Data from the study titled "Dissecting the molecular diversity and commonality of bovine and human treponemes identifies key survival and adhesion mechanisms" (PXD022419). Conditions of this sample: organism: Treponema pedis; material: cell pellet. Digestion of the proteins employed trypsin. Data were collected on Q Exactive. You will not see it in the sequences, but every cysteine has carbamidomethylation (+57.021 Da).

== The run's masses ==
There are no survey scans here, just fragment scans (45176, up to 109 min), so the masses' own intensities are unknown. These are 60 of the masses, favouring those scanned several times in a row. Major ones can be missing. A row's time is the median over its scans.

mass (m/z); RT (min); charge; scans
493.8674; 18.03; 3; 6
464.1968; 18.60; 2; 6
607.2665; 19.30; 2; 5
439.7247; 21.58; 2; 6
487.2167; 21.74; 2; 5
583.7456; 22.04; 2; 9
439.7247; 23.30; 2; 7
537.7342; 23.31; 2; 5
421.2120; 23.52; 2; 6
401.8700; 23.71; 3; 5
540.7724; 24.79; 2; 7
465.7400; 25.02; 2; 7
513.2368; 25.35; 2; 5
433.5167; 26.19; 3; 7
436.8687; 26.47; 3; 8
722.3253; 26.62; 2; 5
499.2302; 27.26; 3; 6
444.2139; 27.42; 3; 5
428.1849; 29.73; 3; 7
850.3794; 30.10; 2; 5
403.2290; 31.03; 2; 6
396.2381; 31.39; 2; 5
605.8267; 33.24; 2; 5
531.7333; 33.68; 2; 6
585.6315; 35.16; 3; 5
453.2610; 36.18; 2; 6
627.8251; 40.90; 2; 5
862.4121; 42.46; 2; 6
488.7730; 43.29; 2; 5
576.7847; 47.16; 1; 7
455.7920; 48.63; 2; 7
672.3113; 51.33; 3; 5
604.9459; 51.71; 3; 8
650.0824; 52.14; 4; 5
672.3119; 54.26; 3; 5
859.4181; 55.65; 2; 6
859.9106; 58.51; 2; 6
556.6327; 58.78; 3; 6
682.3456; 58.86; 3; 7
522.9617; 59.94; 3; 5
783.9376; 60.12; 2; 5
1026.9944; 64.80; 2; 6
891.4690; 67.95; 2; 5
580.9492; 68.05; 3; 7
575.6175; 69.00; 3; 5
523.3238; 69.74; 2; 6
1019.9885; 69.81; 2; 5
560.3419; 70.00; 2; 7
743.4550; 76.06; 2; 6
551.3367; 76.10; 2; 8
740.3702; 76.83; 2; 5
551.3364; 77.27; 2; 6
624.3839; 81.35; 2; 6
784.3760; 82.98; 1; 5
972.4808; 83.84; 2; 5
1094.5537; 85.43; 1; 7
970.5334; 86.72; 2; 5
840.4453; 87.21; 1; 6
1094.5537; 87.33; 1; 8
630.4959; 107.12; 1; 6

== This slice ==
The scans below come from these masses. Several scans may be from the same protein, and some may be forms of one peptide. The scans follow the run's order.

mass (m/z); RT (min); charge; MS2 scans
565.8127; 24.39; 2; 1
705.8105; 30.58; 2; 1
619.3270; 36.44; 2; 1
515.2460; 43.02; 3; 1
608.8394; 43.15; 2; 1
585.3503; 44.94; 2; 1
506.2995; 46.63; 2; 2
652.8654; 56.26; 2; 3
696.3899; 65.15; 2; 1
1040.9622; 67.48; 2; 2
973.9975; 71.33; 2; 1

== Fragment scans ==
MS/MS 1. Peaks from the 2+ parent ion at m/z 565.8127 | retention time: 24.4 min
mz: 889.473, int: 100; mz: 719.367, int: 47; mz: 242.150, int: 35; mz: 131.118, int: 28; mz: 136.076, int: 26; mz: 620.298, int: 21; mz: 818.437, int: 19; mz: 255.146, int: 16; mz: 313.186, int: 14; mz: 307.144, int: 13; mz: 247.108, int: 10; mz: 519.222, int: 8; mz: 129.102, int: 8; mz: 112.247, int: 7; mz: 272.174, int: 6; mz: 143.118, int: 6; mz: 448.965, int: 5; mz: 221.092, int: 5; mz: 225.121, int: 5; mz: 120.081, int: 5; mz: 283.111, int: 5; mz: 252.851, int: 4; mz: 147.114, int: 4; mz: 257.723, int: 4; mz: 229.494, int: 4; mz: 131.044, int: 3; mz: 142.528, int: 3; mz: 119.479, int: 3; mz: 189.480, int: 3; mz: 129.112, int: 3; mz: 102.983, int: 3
Peak annotations: 889.473 (y9+) | 719.367 (y7+) | 242.150 (b2+) | 620.298 (y6+) | 818.437 (y8+) | 255.146 (y2-NH3+) | 313.186 (b3+) | 272.174 (y2+) | 225.121 (b2-NH3+)
What it could be: {"IQAVVSSSSPR": 0.99}
Protein: 4Fe4S-binding SPASM domain-containing protein (TPE_2227, S6A4R7, Treponema pedis)

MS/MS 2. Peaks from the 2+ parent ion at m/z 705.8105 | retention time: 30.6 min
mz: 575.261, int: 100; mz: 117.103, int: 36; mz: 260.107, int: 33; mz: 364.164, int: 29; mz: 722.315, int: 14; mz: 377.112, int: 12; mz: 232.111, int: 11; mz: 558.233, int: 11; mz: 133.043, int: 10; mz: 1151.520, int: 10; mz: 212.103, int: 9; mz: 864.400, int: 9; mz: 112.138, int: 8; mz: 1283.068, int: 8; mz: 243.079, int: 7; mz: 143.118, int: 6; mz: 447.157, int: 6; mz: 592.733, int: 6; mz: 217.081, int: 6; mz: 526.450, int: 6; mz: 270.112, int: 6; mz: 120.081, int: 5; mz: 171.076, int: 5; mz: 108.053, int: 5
Peak annotations: 575.261 (y5+) | 260.107 (b2+) | 364.164 (y3+) | 377.112 (internal CTD) | 232.111 (a2+) | 558.233 (y5-NH3+) | 133.043 (immonium C(cam)) | 1151.520 (y11+) | 212.103 (internal PN) | 864.400 (y8+) | 217.081 (internal TD) | 120.081 (immonium F)
What it could be: {"VCTDAAAFPNCGK": 0.90}
Protein: 4Fe4S-binding SPASM domain-containing protein (TPE_2227, S6A4R7, Treponema pedis)

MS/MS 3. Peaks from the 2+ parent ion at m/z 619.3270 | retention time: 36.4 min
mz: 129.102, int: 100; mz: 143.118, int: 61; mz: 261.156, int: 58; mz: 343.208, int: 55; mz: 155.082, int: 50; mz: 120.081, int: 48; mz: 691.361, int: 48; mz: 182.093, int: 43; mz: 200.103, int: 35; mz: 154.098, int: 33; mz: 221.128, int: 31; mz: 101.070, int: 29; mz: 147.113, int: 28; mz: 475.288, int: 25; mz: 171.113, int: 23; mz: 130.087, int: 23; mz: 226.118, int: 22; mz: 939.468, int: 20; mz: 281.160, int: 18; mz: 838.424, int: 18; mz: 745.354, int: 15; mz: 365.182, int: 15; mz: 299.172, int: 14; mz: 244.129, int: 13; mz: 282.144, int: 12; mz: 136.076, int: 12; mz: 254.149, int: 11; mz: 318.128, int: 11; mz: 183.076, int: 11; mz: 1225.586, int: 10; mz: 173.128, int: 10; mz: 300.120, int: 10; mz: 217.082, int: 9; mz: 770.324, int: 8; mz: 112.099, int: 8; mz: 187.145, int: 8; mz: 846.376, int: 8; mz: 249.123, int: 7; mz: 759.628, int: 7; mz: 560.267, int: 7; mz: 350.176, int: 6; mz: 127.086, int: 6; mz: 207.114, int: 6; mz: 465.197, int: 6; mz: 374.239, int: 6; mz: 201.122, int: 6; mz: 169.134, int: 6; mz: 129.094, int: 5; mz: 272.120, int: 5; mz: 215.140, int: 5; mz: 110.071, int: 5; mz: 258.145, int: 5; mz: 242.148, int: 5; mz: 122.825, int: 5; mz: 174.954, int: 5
Peak annotations: 129.102 (y1-H2O+) | 143.118 (internal AV-CO) | 261.156 (y2+) | 120.081 (immonium F) | 691.361 (y6+) | 182.093 (b2-H2O+) | 200.103 (b2+) | 221.128 (internal TF-CO) | 101.070 (a1+) | 147.113 (y1+) | 475.288 (y4+) | 171.113 (internal AV) | 130.087 (y1-NH3+) | 939.468 (y8+) | 281.160 (b3-H2O+) | 838.424 (y7+) | 745.354 (b7-H2O+) | 299.172 (b3+) | 244.129 (y2-NH3+) | 282.144 (b3-NH3+) | 318.128 (internal TDT) | 183.076 (b2-NH3+) | 173.128 (internal VT-CO) | 300.120 (internal TDT-H2O) | 217.082 (internal TD) | 187.145 (internal TL-CO) | 249.123 (internal TF) | 465.197 (internal TFTD) | 374.239 (y3+) | 201.122 (internal VT) | 215.140 (internal TL)
What it could be: {"QAVTFTDTLNK": 0.99}
Protein: 4Fe4S-binding SPASM domain-containing protein (TPE_2227, S6A4R7, Treponema pedis)

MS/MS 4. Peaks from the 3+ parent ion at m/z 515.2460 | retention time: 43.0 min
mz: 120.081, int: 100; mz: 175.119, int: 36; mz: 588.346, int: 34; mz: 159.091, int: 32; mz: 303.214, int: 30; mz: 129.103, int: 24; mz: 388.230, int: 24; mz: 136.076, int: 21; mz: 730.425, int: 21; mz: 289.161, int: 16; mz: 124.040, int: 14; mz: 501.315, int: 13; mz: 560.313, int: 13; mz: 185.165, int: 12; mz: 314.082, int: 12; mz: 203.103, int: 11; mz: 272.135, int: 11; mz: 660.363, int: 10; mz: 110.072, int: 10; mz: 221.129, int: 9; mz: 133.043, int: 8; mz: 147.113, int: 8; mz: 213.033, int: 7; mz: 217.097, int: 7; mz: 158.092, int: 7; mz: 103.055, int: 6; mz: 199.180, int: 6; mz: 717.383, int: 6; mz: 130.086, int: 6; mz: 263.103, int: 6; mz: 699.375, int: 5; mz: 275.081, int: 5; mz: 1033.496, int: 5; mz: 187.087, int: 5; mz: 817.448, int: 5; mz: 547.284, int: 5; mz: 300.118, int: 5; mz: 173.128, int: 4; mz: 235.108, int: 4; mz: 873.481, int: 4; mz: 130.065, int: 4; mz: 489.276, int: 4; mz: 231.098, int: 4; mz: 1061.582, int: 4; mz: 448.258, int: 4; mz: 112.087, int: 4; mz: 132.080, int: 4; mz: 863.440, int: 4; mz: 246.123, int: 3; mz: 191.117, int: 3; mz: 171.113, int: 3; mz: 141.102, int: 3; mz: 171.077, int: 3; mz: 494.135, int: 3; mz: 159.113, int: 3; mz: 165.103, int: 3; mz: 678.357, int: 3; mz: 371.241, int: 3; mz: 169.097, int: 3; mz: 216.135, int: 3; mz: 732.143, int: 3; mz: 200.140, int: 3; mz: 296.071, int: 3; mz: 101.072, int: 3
Peak annotations: 120.081 (immonium F) | 175.119 (y1+) | 303.214 (y2+) | 660.363 (y5+) | 133.043 (immonium C(cam)) | 158.092 (y1-NH3+) | 263.103 (b2+) | 547.284 (y4+) | 235.108 (a2+) | 873.481 (y7+) | 112.087 (immonium R-NH3)
What it could be: {"FDTFCNVLEDKR": 0.99}
Protein: 4Fe4S-binding SPASM domain-containing protein (TPE_2227, S6A4R7, Treponema pedis)

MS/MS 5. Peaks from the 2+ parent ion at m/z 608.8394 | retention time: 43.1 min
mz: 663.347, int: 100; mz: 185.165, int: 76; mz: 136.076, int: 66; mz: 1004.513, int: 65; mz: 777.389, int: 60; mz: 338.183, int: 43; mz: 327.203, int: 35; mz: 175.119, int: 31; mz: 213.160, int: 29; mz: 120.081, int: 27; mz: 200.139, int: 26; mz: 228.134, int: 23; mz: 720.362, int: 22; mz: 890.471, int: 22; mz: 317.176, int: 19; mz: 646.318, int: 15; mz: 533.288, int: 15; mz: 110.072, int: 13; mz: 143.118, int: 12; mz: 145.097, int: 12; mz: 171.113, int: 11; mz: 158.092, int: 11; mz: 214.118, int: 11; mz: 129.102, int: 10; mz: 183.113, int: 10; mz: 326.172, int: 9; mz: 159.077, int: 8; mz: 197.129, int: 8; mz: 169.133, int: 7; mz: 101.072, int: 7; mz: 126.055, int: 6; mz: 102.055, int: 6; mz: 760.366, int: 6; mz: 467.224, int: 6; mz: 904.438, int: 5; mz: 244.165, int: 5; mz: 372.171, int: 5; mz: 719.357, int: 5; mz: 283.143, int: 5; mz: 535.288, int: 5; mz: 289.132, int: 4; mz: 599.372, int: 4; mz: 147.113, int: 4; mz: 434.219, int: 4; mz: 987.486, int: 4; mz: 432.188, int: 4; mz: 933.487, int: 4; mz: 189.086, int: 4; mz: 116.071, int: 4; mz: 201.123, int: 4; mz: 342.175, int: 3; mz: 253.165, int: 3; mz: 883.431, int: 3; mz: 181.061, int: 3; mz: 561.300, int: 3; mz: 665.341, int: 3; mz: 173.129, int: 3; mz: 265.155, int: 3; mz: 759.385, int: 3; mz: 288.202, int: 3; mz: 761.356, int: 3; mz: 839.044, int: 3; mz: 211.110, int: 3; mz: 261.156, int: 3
Peak annotations: 663.347 (y5+) | 185.165 (a2+) | 136.076 (immonium Y) | 1004.513 (y8+) | 777.389 (y6+) | 338.183 (y2+) | 327.203 (b3+) | 175.119 (y1+) | 213.160 (b2+) | 200.139 (internal NL-CO) | 228.134 (internal NL) | 890.471 (y7+) | 646.318 (y5-NH3+) | 158.092 (y1-NH3+) | 214.118 (internal VN) | 326.172 (internal PVE) | 197.129 (internal PV) | 169.133 (internal PV-CO) | 102.055 (immonium E) | 760.366 (y6-NH3+) | 467.224 (y3+) | 987.486 (y8-NH3+) | 342.175 (internal NLN) | 759.385 (y6-H2O+)
What it could be: {"LVNLNPVEYR": 0.99}
Protein: 4Fe4S-binding SPASM domain-containing protein (TPE_2227, S6A4R7, Treponema pedis)

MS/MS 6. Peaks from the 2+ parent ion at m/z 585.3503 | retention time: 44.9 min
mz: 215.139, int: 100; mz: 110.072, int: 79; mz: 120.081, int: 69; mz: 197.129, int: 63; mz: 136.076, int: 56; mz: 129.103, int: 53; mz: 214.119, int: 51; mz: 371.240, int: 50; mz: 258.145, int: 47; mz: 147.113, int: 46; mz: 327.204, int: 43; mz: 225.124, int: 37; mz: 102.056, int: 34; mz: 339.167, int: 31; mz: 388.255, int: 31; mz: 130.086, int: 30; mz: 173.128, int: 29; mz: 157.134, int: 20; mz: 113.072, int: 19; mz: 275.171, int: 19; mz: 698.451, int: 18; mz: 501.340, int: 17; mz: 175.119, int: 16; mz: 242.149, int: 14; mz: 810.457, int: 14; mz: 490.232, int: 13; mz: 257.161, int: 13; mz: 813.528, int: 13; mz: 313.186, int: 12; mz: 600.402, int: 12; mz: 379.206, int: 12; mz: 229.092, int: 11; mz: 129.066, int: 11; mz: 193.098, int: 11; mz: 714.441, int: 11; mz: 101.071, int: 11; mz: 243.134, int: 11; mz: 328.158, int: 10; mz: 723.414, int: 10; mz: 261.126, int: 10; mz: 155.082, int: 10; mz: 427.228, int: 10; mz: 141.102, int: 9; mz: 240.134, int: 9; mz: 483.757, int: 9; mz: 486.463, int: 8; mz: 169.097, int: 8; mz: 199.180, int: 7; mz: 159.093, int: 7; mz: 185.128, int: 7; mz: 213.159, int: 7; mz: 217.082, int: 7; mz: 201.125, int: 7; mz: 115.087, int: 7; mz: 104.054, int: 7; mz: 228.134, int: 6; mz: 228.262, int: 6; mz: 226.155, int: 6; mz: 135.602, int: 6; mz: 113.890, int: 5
Peak annotations: 215.139 (a2+) | 129.103 (y1-H2O+) | 258.145 (y2-NH3+) | 147.113 (y1+) | 327.204 (internal LNV) | 225.124 (b2-H2O+) | 102.056 (a1+) | 339.167 (b3-H2O+) | 388.255 (y3+) | 130.086 (y1-NH3+) | 275.171 (y2+) | 501.340 (y4+) | 257.161 (y2-H2O+) | 813.528 (y7+) | 313.186 (internal VNV) | 600.402 (y5+) | 714.441 (y6+) | 101.071 (immonium Q) | 243.134 (b2+) | 427.228 (internal NVNV)
What it could be: {"ELNVNVIIQK": 0.99}
Protein: 4Fe4S-binding SPASM domain-containing protein (TPE_2227, S6A4R7, Treponema pedis)

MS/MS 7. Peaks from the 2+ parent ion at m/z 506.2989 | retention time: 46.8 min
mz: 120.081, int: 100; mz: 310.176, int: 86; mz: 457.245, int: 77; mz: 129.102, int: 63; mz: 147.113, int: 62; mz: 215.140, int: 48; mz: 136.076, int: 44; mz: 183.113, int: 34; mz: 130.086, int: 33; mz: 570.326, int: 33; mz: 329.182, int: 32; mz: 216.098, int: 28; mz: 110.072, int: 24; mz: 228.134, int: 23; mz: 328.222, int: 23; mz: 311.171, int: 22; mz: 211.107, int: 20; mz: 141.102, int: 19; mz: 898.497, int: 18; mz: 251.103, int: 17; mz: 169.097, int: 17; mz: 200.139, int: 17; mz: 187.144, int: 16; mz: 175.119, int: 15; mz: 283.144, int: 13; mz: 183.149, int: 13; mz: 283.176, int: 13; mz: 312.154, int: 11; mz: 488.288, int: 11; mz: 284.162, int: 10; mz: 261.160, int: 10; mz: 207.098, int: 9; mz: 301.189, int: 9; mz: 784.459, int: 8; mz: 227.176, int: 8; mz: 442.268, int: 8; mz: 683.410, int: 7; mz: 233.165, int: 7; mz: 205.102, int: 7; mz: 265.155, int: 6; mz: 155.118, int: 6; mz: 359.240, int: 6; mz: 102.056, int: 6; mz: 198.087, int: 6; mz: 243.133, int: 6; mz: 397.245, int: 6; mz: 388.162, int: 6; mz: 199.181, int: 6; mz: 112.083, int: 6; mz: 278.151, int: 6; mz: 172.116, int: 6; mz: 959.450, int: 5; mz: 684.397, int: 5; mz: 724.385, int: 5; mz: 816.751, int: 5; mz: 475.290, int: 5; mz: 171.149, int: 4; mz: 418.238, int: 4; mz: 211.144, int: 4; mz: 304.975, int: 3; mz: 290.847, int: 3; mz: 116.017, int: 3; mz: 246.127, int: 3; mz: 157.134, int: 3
Peak annotations: 120.081 (immonium F) | 310.176 (y2+) | 457.245 (y3+) | 129.102 (y1-H2O+) | 147.113 (y1+) | 215.140 (internal TL) | 136.076 (immonium Y) | 130.086 (y1-NH3+) | 570.326 (y4+) | 329.182 (b3+) | 216.098 (internal NT) | 228.134 (b2+) | 328.222 (internal TLI) | 311.171 (b3-H2O+) | 211.107 (b2-NH3+) | 898.497 (y7+) | 200.139 (a2+) | 187.144 (internal TL-CO) | 312.154 (b3-NH3+) | 261.160 (internal IF) | 301.189 (a3+) | 784.459 (y6+) | 227.176 (internal LI) | 442.268 (b4+) | 683.410 (y5+) | 233.165 (internal IF-CO) | 198.087 (internal NT-H2O) | 199.181 (internal LI-CO) | 475.290 (internal TLIF)
What it could be: {"INTLIFYK": 0.99}
Protein: Uncharacterized protein (HMPREF9195_01043, A0AA87NRL4, Treponema medium)

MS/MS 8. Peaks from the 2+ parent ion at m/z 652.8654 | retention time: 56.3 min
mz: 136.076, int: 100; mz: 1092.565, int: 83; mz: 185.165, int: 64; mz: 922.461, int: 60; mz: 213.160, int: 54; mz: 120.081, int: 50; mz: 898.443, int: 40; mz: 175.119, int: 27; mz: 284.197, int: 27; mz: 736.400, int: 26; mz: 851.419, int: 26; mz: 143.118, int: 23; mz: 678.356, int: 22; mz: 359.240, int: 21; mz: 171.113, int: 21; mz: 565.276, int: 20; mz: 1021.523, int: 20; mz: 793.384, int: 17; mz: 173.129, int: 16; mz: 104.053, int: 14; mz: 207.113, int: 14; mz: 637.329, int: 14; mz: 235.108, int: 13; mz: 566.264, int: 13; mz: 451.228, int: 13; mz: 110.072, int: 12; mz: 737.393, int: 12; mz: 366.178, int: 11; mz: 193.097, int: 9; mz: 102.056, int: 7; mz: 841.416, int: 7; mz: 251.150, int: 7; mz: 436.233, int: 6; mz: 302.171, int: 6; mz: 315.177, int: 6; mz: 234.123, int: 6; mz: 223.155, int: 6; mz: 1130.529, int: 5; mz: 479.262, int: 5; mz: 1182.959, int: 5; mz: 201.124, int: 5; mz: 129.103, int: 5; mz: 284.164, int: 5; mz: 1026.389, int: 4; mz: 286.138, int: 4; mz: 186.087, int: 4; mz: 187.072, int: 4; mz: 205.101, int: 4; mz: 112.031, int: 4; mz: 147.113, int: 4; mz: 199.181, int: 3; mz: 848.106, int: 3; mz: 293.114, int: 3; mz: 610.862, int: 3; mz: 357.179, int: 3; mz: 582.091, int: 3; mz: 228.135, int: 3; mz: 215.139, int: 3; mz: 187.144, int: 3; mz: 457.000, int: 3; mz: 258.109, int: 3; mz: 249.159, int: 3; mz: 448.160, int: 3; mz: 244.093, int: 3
Peak annotations: 136.076 (immonium Y) | 1092.565 (y10+) | 185.165 (a2+) | 922.461 (y8+) | 213.160 (b2+) | 175.119 (y1+) | 284.197 (b3+) | 736.400 (y6+) | 851.419 (y7+) | 143.118 (internal VA-CO) | 359.240 (y3+) | 171.113 (internal VA) | 1021.523 (y9+) | 637.329 (y5+) | 286.138 (internal VAD) | 187.072 (internal AD) | 357.179 (internal AVAD)
What it could be: {"IVAVADVYDALR": 0.99}
Protein: HD-GYP domain-containing protein (TPE_2213, S5ZPX4, Treponema pedis)
Probably co-isolated: AYEQDGYTMGYLENFR [z=3] - 235.108 (b2+) | 436.233 (y3+) | 565.276 (y4+) | 678.356 (y5+) | 841.416 (y6+) | 898.443 (y7+) | 1130.529 (y9+)

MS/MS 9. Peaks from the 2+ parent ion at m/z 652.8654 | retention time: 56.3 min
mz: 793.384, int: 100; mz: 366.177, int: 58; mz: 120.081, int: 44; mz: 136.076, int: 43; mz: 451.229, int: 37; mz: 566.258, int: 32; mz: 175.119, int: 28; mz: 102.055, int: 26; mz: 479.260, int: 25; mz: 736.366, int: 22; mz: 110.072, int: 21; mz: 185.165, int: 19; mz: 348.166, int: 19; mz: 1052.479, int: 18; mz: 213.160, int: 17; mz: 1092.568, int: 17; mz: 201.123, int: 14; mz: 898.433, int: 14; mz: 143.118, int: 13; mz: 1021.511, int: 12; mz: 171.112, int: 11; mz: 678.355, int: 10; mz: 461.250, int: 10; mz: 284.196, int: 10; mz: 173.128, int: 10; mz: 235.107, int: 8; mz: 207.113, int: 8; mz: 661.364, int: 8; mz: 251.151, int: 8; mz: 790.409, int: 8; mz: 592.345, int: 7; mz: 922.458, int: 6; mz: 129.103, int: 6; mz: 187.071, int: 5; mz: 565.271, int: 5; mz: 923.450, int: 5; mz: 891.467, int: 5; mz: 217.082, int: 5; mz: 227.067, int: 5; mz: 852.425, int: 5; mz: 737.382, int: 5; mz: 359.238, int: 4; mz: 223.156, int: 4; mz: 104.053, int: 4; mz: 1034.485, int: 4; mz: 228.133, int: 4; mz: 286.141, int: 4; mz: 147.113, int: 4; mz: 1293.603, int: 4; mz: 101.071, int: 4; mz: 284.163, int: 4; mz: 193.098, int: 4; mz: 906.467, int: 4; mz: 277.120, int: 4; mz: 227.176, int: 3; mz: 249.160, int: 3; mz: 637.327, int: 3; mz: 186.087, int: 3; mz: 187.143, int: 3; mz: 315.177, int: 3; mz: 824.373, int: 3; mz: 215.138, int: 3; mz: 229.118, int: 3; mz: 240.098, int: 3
The same precursor as scan 8 and at about the same time. The peaks in common include that scan's b2+, b3+, y1+, y3+, y5+, y8+ and y10+.
Peak annotations: 136.076 (immonium Y) | 175.119 (y1+) | 185.165 (a2+) | 213.160 (b2+) | 1092.568 (y10+) | 284.196 (b3+) | 922.458 (y8+) | 359.238 (y3+) | 637.327 (y5+)
What it could be: {"IVAVADVYDALR": 0.99}
Protein: HD-GYP domain-containing protein (TPE_2213, S5ZPX4, Treponema pedis)
Probably co-isolated: EVHILSEEDLGGLDFER [z=3] - 229.118 (b2+) | 366.177 (b3+) | 451.229 (y3+) | 479.260 (b4+) | 566.258 (y4+) | 592.345 (b5+) | 793.384 (y7+) | 906.467 (y8+) | 1052.479 (b9+)

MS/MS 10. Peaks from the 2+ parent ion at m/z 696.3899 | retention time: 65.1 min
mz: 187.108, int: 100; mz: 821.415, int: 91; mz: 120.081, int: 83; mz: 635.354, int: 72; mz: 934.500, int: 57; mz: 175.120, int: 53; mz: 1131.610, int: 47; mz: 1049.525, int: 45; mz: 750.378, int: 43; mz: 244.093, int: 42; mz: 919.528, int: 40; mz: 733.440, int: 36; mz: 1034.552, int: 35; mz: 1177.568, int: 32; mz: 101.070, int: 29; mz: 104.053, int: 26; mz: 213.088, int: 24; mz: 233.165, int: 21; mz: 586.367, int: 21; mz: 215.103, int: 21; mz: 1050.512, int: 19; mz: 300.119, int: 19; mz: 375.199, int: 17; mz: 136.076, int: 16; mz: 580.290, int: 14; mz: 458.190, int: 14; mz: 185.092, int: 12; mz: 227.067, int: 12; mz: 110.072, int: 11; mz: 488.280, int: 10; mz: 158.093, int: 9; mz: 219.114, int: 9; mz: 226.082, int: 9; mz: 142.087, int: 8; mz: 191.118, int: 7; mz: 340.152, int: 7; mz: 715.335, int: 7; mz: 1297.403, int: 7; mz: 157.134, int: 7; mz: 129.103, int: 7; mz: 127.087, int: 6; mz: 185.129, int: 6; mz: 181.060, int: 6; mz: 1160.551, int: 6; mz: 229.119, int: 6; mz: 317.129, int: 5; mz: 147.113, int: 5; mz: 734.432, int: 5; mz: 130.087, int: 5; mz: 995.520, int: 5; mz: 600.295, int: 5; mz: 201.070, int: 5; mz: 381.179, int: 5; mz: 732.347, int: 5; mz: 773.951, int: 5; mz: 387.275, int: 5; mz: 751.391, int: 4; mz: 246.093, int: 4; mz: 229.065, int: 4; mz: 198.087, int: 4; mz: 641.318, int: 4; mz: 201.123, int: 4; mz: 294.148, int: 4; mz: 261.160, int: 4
Peak annotations: 120.081 (immonium F) | 175.120 (y1+) | 1131.610 (y10+) | 919.528 (y8+) | 733.440 (y6+) | 1034.552 (y9+) | 101.070 (immonium Q) | 233.165 (a2+) | 586.367 (y5+) | 300.119 (internal PDS) | 158.093 (y1-NH3+) | 387.275 (y3+) | 641.318 (b6-H2O+) | 261.160 (b2+)
What it could be: {"IFPDSVFAQIVR": 0.99}
Protein: 4Fe4S-binding SPASM domain-containing protein (TPE_2227, S6A4R7, Treponema pedis)

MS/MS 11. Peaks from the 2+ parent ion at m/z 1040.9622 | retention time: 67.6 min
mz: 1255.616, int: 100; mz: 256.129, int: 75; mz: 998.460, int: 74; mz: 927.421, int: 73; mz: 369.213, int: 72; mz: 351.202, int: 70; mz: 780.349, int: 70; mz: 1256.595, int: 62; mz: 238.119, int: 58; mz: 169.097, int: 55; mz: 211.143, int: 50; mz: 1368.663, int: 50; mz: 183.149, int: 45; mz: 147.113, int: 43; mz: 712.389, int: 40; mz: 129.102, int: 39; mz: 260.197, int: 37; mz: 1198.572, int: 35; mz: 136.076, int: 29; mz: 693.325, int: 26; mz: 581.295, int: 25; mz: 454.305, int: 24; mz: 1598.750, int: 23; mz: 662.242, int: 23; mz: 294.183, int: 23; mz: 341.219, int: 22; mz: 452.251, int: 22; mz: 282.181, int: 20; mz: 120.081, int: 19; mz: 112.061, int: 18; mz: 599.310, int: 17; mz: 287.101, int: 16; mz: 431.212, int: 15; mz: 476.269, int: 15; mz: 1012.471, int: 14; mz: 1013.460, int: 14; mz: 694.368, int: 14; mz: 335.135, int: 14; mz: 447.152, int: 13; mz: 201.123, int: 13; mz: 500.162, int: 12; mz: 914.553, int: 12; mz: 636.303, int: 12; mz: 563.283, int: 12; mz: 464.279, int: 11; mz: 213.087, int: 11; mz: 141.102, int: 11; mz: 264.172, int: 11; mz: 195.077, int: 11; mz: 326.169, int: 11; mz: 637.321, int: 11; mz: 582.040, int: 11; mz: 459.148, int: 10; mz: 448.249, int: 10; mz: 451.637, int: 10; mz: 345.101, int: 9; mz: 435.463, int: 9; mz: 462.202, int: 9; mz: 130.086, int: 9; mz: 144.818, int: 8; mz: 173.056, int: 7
Peak annotations: -
What it could be: no peptide assigned

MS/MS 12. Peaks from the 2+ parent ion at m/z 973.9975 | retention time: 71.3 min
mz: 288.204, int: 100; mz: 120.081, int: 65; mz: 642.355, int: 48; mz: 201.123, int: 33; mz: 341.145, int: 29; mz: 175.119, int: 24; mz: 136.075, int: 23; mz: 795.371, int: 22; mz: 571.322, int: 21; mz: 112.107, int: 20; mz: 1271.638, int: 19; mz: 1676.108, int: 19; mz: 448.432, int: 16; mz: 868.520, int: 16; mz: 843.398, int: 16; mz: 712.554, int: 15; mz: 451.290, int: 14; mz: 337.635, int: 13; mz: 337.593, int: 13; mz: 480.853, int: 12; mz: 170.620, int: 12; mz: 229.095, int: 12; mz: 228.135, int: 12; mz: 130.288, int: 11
Peak annotations: 288.204 (y2+) | 642.355 (y6+) | 201.123 (a2+) | 175.119 (y1+) | 136.075 (immonium Y) | 571.322 (y5+) | 868.520 (y8+) | 229.095 (internal NN) | 228.135 (internal IN)
What it could be: {"DINNYDIETLIAPADLR picked at isotope +1": 0.80}
Protein: 4Fe4S-binding SPASM domain-containing protein (TPE_2227, S6A4R7, Treponema pedis), if the peptide is right

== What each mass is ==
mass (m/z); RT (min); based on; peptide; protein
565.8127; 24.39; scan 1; IQAVVSSSSPR; 4Fe4S-binding SPASM domain-containing protein (S6A4R7)
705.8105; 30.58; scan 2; VCTDAAAFPNCGK; 4Fe4S-binding SPASM domain-containing protein (S6A4R7)
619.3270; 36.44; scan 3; QAVTFTDTLNK; 4Fe4S-binding SPASM domain-containing protein (S6A4R7)
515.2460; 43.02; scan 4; FDTFCNVLEDKR; 4Fe4S-binding SPASM domain-containing protein (S6A4R7)
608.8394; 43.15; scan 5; LVNLNPVEYR; 4Fe4S-binding SPASM domain-containing protein (S6A4R7)
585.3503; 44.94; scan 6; ELNVNVIIQK; 4Fe4S-binding SPASM domain-containing protein (S6A4R7)
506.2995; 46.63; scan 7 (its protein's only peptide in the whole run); INTLIFYK; Uncharacterized protein (A0AA87NRL4) (rests on one peptide)
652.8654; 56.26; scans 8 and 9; IVAVADVYDALR; HD-GYP domain-containing protein (S5ZPX4)
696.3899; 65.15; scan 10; IFPDSVFAQIVR; 4Fe4S-binding SPASM domain-containing protein (S6A4R7)
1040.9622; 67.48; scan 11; unlabelled; -
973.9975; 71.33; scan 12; DINNYDIETLIAPADLR picked at isotope +1 (uncertain); 4Fe4S-binding SPASM domain-containing protein (S6A4R7), if the peptide is right

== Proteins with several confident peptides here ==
- Scans 1, 2, 3, 4, 5, 6 and 10: 7 peptides of 4Fe4S-binding SPASM domain-containing protein (TPE_2227, S6A4R7, Treponema pedis). These scans cover residues 30-42, 61-70, 331-341, 379-401 and 418-439 of its 521 residues. Scan 12 may belong here too.